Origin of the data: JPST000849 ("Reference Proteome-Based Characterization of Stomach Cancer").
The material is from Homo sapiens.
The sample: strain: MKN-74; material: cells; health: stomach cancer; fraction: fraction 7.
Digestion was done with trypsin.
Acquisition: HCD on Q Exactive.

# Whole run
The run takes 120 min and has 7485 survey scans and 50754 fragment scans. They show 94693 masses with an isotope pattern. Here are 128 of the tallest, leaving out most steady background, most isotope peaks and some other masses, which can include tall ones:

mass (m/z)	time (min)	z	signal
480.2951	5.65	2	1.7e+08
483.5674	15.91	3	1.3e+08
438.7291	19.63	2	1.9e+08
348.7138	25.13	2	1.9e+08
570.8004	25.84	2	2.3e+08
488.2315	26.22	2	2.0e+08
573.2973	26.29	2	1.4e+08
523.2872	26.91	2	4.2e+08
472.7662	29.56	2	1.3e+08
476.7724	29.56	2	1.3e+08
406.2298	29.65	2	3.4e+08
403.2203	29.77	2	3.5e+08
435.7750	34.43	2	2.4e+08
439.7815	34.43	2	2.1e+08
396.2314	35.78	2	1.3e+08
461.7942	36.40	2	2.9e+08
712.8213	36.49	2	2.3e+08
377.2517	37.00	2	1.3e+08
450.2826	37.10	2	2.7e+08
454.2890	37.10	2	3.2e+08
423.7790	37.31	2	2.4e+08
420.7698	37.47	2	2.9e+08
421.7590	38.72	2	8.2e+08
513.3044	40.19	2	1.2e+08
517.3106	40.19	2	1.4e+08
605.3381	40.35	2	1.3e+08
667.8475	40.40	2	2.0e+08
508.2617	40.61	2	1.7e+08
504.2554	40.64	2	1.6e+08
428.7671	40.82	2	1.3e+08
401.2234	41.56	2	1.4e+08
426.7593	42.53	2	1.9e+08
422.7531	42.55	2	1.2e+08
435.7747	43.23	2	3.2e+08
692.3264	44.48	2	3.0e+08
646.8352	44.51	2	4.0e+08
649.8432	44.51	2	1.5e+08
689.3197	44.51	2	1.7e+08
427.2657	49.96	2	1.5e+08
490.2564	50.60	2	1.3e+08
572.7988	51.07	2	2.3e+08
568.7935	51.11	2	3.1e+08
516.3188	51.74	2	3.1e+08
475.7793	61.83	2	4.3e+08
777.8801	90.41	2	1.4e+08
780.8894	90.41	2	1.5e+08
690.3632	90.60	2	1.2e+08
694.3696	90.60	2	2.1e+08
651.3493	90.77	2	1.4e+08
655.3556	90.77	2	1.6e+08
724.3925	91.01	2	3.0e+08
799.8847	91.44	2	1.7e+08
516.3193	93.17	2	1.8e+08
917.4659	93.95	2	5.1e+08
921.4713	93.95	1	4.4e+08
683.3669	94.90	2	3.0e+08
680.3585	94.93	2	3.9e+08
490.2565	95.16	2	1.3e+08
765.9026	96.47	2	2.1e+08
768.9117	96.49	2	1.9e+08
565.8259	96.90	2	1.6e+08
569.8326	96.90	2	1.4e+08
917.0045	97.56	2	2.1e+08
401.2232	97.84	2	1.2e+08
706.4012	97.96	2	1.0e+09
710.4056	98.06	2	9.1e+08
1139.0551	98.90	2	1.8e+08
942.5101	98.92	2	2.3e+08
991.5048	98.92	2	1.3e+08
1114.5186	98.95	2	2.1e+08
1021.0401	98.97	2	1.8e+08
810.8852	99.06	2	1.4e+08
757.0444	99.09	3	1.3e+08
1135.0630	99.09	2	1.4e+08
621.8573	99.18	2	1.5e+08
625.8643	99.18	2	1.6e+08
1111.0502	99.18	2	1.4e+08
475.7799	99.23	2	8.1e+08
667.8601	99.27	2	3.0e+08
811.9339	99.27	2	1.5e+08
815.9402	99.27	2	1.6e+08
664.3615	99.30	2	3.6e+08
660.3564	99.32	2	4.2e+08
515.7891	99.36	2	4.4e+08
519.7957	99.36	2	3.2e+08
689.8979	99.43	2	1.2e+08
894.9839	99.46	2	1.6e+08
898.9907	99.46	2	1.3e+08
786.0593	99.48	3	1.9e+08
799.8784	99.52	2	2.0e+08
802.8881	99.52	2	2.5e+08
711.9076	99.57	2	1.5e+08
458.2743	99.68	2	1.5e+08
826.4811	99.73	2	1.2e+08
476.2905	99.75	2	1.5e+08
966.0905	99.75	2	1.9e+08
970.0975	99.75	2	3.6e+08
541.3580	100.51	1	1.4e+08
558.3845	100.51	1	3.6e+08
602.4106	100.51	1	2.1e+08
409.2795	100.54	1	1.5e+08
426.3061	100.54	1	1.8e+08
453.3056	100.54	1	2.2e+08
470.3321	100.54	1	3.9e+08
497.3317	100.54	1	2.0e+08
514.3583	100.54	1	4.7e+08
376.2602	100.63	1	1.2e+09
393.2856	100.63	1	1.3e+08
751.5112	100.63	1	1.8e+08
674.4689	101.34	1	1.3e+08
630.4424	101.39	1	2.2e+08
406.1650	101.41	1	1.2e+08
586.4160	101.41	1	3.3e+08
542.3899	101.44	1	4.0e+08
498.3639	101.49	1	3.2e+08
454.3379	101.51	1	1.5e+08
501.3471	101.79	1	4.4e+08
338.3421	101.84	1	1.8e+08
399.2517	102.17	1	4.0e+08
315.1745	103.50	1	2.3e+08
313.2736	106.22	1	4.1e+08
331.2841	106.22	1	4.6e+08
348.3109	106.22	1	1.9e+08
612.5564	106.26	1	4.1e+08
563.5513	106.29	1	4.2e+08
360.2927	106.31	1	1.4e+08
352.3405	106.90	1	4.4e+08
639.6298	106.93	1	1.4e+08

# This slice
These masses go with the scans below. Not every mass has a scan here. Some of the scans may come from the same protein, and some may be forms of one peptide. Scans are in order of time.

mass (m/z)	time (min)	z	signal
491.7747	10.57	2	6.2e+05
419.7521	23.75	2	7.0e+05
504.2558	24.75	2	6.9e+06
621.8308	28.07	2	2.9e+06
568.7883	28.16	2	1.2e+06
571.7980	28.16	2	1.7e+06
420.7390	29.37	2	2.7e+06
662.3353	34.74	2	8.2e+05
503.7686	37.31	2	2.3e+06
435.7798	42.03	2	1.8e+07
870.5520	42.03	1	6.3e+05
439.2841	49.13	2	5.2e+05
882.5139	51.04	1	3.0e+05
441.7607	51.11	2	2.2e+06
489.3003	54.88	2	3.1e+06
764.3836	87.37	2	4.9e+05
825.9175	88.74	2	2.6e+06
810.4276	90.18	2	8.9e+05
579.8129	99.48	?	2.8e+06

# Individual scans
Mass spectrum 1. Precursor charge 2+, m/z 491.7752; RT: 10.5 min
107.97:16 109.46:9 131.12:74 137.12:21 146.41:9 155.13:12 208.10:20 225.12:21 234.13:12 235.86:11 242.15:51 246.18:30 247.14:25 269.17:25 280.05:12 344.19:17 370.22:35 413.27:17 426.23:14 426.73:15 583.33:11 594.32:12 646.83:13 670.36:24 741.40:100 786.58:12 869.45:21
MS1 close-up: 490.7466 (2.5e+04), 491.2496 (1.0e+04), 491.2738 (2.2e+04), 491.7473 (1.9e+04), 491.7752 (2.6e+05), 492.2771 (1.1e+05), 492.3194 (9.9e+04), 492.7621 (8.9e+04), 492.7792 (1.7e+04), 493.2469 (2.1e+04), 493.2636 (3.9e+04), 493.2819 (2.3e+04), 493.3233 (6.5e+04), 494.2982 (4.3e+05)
Putative peptide: LQASNVTNK[Label:13C(6)15N(2)]
Match probability: 0.99
Other possibilities: -
Fragment matches:
741.40  y7
242.15  b2
370.22  y3
269.17  y2
670.36  y6
225.12  b2-NH3
869.45  y8
137.12  y1-H2O
426.73  y8-NH3++
426.23  y8-H2O++
155.13  y1
583.33  y5

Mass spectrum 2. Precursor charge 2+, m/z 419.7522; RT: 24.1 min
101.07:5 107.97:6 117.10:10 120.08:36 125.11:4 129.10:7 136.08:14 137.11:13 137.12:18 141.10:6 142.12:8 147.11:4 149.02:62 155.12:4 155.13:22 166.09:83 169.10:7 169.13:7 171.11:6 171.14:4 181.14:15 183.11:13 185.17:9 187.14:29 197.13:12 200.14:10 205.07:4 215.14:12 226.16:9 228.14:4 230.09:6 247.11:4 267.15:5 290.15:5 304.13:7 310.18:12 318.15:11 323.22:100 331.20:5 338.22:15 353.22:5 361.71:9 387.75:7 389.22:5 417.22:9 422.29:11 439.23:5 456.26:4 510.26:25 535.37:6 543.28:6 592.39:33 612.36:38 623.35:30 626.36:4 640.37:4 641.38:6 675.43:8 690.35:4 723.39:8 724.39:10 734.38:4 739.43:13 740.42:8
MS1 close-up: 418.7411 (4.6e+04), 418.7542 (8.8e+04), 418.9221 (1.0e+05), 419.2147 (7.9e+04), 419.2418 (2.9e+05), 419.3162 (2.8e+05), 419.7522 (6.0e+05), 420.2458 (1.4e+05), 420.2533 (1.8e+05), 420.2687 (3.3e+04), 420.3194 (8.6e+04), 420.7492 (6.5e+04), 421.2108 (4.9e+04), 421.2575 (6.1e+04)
Putative peptide: VM[Oxidation]GLVPAK[Label:13C(6)15N(2)]
Match probability: 0.99
Other possibilities: -
Fragment matches:
323.22  y3
592.39  y6
155.13  y1
137.12  y1-H2O
183.11  b2-CH4SO
739.43  y7
422.29  y4
318.15  internal M[Oxidation]GL
361.71  y7-NH3++
226.16  y2
417.22  b4
675.43  y7-CH4SO
387.75  precursor-CH4SO++
304.13  b3
535.37  y5
353.22  b4-CH4SO
389.22  a4
247.11  b2

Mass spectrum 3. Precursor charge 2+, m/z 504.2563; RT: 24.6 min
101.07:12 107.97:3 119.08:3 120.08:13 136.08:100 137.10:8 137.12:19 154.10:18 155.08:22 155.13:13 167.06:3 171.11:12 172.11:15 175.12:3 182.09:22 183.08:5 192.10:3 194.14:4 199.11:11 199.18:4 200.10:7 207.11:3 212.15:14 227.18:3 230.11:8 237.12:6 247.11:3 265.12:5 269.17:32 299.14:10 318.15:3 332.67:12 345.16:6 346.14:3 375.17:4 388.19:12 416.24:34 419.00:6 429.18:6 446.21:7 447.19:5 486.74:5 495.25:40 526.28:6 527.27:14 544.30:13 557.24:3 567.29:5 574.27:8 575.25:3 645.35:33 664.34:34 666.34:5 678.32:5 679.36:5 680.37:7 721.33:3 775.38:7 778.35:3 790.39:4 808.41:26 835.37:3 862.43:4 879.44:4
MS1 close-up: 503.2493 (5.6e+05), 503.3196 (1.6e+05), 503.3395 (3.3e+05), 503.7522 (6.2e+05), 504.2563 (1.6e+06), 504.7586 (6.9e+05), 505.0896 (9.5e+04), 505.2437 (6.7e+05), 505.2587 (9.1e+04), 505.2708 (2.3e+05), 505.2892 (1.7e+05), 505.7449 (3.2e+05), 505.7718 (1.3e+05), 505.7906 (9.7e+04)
Putative peptide: QAYTQFGGK[Label:13C(6)15N(2)]
Match probability: 0.99
Other possibilities: -
Fragment matches:
136.08  Imm-Y
495.25  precursor-H2O++
416.24  y4
645.35  y6
269.17  y3
808.41  y7
182.09  b2-H2O
137.12  y1-H2O
172.11  a2
527.27  y5-NH3
212.15  y2
155.13  y1
544.30  y5
120.08  Imm-F
101.07  a1
230.11  internal TQ
574.27  b5-H2O
200.10  b2
446.21  b4-H2O
237.12  internal YT-CO
345.16  b3-H2O
447.19  b4-NH3
183.08  b2-NH3
265.12  internal YT
194.14  y2-H2O
879.44  y8
790.39  y7-H2O
778.35  b7-H2O
346.14  b3-NH3
721.33  b6-H2O
575.25  b5-NH3
247.11  internal YT-H2O
835.37  b8-H2O

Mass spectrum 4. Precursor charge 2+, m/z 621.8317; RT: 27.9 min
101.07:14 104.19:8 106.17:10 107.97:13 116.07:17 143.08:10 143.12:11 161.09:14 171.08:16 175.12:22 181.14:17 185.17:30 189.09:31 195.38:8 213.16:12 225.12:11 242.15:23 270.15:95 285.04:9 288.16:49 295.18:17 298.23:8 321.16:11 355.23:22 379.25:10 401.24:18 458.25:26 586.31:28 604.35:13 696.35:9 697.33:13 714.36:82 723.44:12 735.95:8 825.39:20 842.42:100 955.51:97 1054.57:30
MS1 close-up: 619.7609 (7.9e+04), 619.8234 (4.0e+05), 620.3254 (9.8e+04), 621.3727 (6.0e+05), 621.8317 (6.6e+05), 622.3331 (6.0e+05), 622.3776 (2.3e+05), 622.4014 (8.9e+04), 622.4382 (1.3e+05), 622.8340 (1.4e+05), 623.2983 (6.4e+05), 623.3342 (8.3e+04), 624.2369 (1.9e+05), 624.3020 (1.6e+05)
Putative peptide: STVLQQQYNR[Label:13C(6)]
Match probability: 0.99
Other possibilities: -
Fragment matches:
842.42  y6
955.51  y7
270.15  b3-H2O
714.36  y5
288.16  b3
189.09  b2
1054.57  y8
185.17  internal VL-CO
586.31  y4
458.25  y3
242.15  internal LQ
825.39  y6-NH3
401.24  b4
181.14  y1
295.18  y2
171.08  b2-H2O
161.09  a2
101.07  Imm-Q
697.33  y5-NH3
213.16  internal VL

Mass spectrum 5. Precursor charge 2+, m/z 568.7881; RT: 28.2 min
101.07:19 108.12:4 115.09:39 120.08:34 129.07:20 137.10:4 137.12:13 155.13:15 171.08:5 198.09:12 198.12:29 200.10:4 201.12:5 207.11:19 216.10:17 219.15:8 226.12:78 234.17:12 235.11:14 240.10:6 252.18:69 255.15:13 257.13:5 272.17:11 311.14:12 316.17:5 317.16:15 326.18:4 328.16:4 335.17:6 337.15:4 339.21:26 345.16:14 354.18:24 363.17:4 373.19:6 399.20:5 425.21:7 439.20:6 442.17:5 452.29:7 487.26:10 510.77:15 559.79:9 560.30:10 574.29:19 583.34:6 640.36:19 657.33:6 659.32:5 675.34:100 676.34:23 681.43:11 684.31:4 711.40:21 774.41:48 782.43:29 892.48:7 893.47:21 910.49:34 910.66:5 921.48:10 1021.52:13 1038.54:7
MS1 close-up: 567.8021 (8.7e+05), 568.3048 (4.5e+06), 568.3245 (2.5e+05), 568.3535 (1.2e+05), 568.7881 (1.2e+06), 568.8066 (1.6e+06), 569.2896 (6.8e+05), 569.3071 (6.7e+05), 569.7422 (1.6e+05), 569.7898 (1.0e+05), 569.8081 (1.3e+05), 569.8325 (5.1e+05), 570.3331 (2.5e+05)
Putative peptide: GASFVTSTNPR
Match probability: 0.99
Other possibilities: -
Fragment matches:
675.34  y6
774.41  y7
120.08  Imm-F
129.07  b2
101.07  a2
574.29  y5
216.10  b3
345.16  b4-H2O
255.15  y2-NH3
198.09  b3-H2O
272.17  y2
921.48  y8
487.26  y4
560.30  precursor-H2O++ iso1
559.79  precursor-H2O++
657.33  y6-H2O
335.17  a4
363.17  b4

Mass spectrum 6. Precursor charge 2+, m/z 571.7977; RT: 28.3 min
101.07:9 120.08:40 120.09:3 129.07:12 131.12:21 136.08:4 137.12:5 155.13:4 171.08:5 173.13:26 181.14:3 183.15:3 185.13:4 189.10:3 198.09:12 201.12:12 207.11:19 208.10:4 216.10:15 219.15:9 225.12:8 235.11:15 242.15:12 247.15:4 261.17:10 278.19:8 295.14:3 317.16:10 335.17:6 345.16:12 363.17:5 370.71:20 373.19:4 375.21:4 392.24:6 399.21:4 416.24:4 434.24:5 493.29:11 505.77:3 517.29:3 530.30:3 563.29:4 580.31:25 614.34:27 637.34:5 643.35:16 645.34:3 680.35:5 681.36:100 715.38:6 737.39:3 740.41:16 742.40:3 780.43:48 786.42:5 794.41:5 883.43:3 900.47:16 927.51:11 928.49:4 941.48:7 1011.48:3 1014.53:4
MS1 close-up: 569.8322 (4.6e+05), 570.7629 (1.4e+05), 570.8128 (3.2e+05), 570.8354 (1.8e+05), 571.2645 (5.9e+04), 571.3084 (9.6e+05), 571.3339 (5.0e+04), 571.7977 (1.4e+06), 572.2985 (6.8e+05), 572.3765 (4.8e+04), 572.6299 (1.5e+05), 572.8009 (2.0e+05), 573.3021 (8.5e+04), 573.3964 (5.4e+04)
Relative to scan 5, the neutral mass is about 6.02 Da heavier. Shared peaks include scan 5's b2, b3 and b4. Moved by the same mass: that scan's y2 to 278.19, y4 to 493.29, y5 to 580.31, y6 to 681.36, y7 to 780.43.
Putative peptide: GASFVTSTNPR[Label:13C(6)]
Match probability: 0.99
Other possibilities: -
Fragment matches:
681.36  y6
780.43  y7
120.08  Imm-F
173.13  internal VT-CO
580.31  y5
207.11  internal SF-CO
235.11  internal SF
216.10  b3
345.16  b4-H2O
201.12  internal VT
129.07  b2
198.09  b3-H2O
493.29  y4
927.51  y8
261.17  y2-NH3
101.07  a2
219.15  internal FV-CO
278.19  y2
392.24  y3
335.17  a4
363.17  b4
247.15  internal FV
1014.53  y9
375.21  y3-NH3
181.14  y1

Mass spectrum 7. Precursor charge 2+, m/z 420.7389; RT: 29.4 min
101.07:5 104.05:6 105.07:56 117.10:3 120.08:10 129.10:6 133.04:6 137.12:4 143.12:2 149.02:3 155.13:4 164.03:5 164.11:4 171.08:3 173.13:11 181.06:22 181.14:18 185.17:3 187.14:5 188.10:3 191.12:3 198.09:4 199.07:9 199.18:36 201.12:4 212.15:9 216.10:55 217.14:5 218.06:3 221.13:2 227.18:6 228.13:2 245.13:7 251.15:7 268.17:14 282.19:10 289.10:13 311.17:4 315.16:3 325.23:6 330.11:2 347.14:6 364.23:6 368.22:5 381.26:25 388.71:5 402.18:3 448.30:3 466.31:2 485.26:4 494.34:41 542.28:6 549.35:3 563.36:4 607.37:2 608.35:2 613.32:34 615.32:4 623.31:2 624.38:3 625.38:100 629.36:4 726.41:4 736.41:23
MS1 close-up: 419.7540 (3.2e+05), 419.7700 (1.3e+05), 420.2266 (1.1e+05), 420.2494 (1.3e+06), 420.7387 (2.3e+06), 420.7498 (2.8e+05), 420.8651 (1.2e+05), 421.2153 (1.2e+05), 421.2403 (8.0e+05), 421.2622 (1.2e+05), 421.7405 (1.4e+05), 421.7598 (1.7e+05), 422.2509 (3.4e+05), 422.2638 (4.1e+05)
Putative peptide: SQMLLSR[Label:13C(6)]
Match probability: 0.99
Other possibilities: -
Fragment matches:
625.38  y5
216.10  b2
494.34  y4
199.18  internal LL-CO
381.26  y3
736.41  y6-NH3
181.14  y1
268.17  y2
173.13  internal LS-CO
199.07  b2-NH3
251.15  y2-NH3
245.13  internal ML
227.18  internal LL
347.14  b3
364.23  y3-NH3
104.05  Imm-M
217.14  internal ML-CO
101.07  Imm-Q
368.22  y6-H2O++
201.12  internal LS
198.09  b2-H2O
164.11  y1-NH3
188.10  a2
607.37  y5-H2O
330.11  b3-NH3
608.35  y5-NH3

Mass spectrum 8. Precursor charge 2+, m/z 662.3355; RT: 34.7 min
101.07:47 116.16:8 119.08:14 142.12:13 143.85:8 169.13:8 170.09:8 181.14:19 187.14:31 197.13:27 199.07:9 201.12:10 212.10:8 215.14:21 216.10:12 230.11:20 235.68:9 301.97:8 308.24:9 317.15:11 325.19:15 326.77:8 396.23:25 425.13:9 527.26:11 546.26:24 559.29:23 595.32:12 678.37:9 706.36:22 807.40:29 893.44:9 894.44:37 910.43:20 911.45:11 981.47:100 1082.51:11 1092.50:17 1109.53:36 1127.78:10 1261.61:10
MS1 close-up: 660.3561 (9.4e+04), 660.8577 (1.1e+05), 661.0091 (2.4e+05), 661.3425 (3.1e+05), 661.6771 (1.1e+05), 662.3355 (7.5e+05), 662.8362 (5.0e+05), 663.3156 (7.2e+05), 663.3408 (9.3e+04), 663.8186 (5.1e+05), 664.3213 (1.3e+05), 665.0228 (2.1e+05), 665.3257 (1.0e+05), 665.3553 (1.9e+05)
Putative peptide: LTQSSTFYSQR[Label:13C(6)]
Match probability: 0.99
Other possibilities: -
Fragment matches:
981.47  y8
101.07  Imm-Q
894.44  y7
1109.53  y9
187.14  a2
807.40  y6
197.13  b2-H2O
396.23  y3
546.26  y9-H2O++
559.29  y4
706.36  y5
215.14  b2
230.11  internal TQ
910.43  b8-H2O
181.14  y1
1092.50  y9-NH3
325.19  b3-H2O
216.10  internal QS
317.15  internal TQS
212.10  internal TQ-H2O

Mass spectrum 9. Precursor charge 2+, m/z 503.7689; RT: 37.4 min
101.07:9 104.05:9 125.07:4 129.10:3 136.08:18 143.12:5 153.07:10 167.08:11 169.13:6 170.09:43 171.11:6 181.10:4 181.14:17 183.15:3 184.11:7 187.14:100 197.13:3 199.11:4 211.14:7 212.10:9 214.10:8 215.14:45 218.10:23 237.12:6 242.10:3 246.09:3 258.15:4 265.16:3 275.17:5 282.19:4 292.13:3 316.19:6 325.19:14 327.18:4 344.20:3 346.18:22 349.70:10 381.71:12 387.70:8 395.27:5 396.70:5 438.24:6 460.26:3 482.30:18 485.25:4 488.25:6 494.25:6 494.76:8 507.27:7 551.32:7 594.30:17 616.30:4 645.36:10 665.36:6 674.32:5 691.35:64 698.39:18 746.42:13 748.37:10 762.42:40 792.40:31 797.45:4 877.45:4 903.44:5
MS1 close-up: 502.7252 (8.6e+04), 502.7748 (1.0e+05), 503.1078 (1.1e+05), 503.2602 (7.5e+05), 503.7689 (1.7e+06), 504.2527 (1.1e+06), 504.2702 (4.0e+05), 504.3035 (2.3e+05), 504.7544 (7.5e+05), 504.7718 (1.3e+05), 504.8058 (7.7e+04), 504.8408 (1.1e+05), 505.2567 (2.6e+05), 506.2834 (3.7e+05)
Putative peptide: TLTPSYYR[Label:13C(6)]
Match probability: 0.99
Other possibilities: -
Fragment matches:
187.14  a2
691.35  y5
215.14  b2
792.40  y6
346.18  y5++
136.08  Imm-Y
181.14  y1
594.30  y4
387.70  y6-H2O++
507.27  y3
316.19  b3
171.11  internal TP-CO
396.70  y6++
674.32  y5-NH3
199.11  internal TP
181.10  internal TP-H2O
327.18  y2-NH3
344.20  y2
197.13  b2-H2O

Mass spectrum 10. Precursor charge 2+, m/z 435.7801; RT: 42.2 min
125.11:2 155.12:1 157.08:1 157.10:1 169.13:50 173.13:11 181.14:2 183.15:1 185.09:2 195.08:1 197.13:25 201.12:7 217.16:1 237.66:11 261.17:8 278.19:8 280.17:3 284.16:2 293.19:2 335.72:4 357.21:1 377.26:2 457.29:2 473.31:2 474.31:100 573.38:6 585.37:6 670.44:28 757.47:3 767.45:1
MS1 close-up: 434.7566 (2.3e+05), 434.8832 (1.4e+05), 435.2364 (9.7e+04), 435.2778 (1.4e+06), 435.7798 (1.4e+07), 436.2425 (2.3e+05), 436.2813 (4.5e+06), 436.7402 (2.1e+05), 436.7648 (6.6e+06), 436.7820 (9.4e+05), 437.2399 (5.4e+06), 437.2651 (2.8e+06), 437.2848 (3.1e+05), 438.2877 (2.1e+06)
Putative peptide: LSPVPVPR[Label:13C(6)]
Match probability: 0.99
Other possibilities: -
Fragment matches:
474.31  y4
169.13  internal PV-CO
670.44  y6
197.13  internal PV
173.13  a2
237.66  y4++
278.19  y2
261.17  y2-NH3
201.12  b2
573.38  y5
335.72  y6++
757.47  y7
280.17  b3-H2O
185.09  internal SP
284.16  internal SPV
181.14  y1
457.29  y4-NH3
377.26  y3
157.10  internal SP-CO

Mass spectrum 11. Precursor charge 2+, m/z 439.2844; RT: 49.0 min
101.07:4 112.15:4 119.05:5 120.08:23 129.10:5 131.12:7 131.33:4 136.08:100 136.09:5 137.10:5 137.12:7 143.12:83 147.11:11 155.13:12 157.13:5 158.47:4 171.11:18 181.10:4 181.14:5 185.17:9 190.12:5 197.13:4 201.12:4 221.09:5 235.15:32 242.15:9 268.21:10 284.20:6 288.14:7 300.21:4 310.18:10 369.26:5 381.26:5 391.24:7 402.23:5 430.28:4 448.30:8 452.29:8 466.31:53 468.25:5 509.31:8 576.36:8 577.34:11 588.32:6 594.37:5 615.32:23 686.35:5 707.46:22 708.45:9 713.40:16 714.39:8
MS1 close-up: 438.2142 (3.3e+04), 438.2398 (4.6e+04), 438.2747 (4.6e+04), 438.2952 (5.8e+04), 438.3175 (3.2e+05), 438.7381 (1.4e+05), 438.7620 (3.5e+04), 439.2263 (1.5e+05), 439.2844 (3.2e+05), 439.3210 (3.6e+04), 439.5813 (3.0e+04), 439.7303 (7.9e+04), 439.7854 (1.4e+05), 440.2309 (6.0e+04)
Putative peptide: GILQPTLK[Label:13C(6)15N(2)]
Match probability: 0.99
Other possibilities: -
Fragment matches:
143.12  a2
466.31  y4
707.46  y6
171.11  b2
155.13  y1
577.34  y5-NH3
268.21  y2
509.31  b5
576.36  y5-H2O
448.30  y4-H2O
137.12  y1-H2O
284.20  b3
594.37  y5
369.26  y3
430.28  precursor-H2O++
101.07  Imm-Q

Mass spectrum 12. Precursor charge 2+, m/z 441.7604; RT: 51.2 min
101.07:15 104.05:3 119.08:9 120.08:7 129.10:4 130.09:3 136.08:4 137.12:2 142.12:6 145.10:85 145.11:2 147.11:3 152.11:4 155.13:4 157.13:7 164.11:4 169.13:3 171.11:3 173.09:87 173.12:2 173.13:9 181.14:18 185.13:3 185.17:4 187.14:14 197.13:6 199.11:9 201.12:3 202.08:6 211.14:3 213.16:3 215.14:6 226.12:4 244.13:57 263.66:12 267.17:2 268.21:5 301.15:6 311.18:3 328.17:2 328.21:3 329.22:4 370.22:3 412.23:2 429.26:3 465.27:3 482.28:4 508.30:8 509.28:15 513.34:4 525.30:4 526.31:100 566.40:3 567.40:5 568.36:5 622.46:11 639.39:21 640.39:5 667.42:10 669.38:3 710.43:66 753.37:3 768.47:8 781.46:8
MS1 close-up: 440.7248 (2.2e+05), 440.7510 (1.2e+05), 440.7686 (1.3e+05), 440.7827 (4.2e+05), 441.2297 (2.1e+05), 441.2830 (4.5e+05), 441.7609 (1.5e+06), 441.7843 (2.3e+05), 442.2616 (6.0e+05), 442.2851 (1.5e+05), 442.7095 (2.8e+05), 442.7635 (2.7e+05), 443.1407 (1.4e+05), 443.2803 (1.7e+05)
Putative peptide: TAALPTFR[Label:13C(6)]
Match probability: 0.99
Other possibilities: -
Fragment matches:
526.31  y4
173.09  b2
145.10  a2
710.43  y6
244.13  b3
639.39  y5
181.14  y1
509.28  y4-NH3
263.66  y4++
199.11  internal PT
508.30  y4-H2O
157.13  internal AL-CO
120.08  Imm-F
164.11  y1-NH3
226.12  b3-H2O
311.18  y2-NH3
328.21  y2
211.14  internal LP
171.11  internal PT-CO
429.26  y3
185.13  internal AL
412.23  y3-NH3

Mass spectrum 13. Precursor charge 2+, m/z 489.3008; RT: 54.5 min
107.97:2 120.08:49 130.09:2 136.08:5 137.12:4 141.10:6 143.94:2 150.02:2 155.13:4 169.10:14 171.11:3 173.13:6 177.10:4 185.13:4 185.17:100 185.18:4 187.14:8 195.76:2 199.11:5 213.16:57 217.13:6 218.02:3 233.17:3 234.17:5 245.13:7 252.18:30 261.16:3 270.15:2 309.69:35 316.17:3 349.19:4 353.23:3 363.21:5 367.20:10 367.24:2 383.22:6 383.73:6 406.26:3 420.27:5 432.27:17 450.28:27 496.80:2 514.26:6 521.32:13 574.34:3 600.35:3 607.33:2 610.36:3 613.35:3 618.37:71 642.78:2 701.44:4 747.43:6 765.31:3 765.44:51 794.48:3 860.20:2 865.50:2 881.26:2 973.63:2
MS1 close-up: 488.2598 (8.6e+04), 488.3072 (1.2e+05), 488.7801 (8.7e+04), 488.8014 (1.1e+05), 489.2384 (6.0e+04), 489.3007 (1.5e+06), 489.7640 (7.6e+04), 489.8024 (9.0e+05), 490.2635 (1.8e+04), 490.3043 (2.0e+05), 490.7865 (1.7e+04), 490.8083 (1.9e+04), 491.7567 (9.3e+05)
Putative peptide: VIFPAPTPK[Label:13C(6)15N(2)]
Match probability: 0.99
Other possibilities: -
Fragment matches:
185.17  a2
618.37  y6
213.16  b2
765.44  y7
120.08  Imm-F
309.69  y6++
252.18  y2
450.28  y4
432.27  y4-H2O
169.10  internal PA
521.32  y5
367.20  internal PAPT
245.13  internal FP
141.10  internal PA-CO
383.22  y7++
217.13  y4-NH3++
747.43  y7-H2O
199.11  internal PT
234.17  y2-H2O
137.12  y1-H2O
155.13  y1
316.17  internal FPA
353.23  y3
171.11  internal PT-CO
261.16  y5++
270.15  internal APT

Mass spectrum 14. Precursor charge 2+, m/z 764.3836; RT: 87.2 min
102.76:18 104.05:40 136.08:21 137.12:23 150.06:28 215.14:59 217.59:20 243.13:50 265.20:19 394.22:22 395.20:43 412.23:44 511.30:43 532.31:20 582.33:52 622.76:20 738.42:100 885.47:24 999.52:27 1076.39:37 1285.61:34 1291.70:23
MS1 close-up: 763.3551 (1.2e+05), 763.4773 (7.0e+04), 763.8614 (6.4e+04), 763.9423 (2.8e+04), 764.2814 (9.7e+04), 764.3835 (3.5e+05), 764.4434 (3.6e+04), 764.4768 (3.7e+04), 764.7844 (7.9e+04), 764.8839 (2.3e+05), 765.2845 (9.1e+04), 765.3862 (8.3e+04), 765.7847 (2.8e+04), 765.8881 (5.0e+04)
Putative peptide: IEDGNNFGVAVQEK[Label:13C(6)15N(2)]
Match probability: 0.90
Other possibilities: -
Fragment matches:
738.42  y7
215.14  a2
582.33  y5
243.13  b2
412.23  y3
395.20  y3-NH3
511.30  y4
1285.61  y12
999.52  y9
137.12  y1-H2O
394.22  y3-H2O

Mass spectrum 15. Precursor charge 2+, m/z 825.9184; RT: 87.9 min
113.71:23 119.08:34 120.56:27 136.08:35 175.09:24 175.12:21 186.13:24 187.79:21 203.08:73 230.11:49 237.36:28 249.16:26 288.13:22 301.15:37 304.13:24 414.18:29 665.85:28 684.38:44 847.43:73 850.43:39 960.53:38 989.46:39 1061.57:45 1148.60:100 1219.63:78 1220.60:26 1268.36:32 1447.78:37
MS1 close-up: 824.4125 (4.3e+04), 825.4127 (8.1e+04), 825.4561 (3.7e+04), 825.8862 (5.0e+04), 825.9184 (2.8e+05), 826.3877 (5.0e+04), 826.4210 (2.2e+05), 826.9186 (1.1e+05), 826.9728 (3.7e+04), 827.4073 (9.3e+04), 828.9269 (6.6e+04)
Putative peptide: MATQASTLYSNNITK[Label:13C(6)15N(2)]
Match probability: 0.99
Other possibilities: -
Fragment matches:
1148.60  y10
1219.63  y11
203.08  b2
847.43  y7
230.11  internal TQ
1061.57  y9
684.38  y6
960.53  y8
301.15  internal ATQ
136.08  Imm-Y
414.18  b4-H2O
665.85  y12-NH3++
304.13  b3
175.09  a2

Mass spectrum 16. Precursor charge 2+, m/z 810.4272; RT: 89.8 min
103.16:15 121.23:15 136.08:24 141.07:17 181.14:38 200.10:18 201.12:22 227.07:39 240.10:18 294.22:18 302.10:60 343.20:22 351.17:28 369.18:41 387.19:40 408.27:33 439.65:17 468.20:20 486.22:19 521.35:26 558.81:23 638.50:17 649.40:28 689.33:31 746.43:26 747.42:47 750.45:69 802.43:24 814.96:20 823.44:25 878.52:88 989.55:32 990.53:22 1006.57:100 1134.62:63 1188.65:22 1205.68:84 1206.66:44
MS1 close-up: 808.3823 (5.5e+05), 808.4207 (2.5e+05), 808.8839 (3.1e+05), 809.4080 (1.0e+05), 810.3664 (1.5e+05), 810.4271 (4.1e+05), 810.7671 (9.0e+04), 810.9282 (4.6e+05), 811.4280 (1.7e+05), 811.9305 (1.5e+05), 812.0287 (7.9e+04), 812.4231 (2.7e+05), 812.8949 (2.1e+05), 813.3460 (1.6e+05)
Putative peptide: EDGLAQQQTQLNLR[Label:13C(6)]
Match probability: 0.99
Other possibilities: -
Fragment matches:
1006.57  y8
878.52  y7
1205.68  y10
750.45  y6
1134.62  y9
302.10  b3
227.07  b2-H2O
181.14  y1
408.27  y3
989.55  y8-NH3
649.40  y5
521.35  y4
558.81  y9-H2O++
343.20  internal TQL
1188.65  y10-NH3
468.20  b5-H2O
486.22  b5
200.10  internal AQ
294.22  y2

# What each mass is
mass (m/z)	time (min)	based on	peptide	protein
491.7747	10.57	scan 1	LQASNVTNK[Label:13C(6)15N(2)]	RALY
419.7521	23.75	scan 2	VM[Oxidation]GLVPAK[Label:13C(6)15N(2)]	FASN
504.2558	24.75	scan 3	QAYTQFGGK[Label:13C(6)15N(2)]	PSMA4
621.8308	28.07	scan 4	STVLQQQYNR[Label:13C(6)]	TLN1
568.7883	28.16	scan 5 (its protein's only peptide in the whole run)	GASFVTSTNPR	LIG3 (rests on one peptide)
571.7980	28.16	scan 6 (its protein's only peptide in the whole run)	GASFVTSTNPR[Label:13C(6)]	LIG3 (rests on one peptide)
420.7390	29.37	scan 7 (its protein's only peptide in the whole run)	SQMLLSR[Label:13C(6)]	NIPSNAP1 (rests on one peptide)
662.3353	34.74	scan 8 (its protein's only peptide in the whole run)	LTQSSTFYSQR[Label:13C(6)]	SPG7 (rests on one peptide)
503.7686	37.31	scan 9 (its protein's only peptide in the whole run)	TLTPSYYR[Label:13C(6)]	RAB18 (rests on one peptide)
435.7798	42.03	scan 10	LSPVPVPR[Label:13C(6)]	RALY
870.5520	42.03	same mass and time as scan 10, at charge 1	LSPVPVPR[Label:13C(6)]	RALY
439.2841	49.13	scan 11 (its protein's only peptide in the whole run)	GILQPTLK[Label:13C(6)15N(2)]	CDS1 (rests on one peptide)
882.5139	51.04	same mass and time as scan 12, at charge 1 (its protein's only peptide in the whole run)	TAALPTFR[Label:13C(6)]	TMEM30A (or a close relative) (rests on one peptide)
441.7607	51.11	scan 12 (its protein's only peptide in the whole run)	TAALPTFR[Label:13C(6)]	TMEM30A (or a close relative) (rests on one peptide)
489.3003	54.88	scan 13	VIFPAPTPK[Label:13C(6)15N(2)]	NNT
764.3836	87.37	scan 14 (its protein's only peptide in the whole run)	IEDGNNFGVAVQEK[Label:13C(6)15N(2)]	PSME1 (rests on one peptide)
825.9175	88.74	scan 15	MATQASTLYSNNITK[Label:13C(6)15N(2)]	NNT
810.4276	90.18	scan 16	EDGLAQQQTQLNLR[Label:13C(6)]	FASN
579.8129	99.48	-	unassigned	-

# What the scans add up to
- Scans 1 and 10: 2 peptides of RNA-binding protein Raly (RALY, Q9UKM9). These scans cover residues 5-13 and 134-141 of its 306 residues.
- Scans 2 and 16: 2 peptides of Fatty acid synthase (FASN, P49327). These scans cover residues 1613-1620 and 2207-2220 of its 2511 residues.
- Scans 13 and 15: 2 peptides of NAD(P) transhydrogenase, mitochondrial (NNT, Q13423). These scans cover residues 380-394 and 434-442 of its 1086 residues.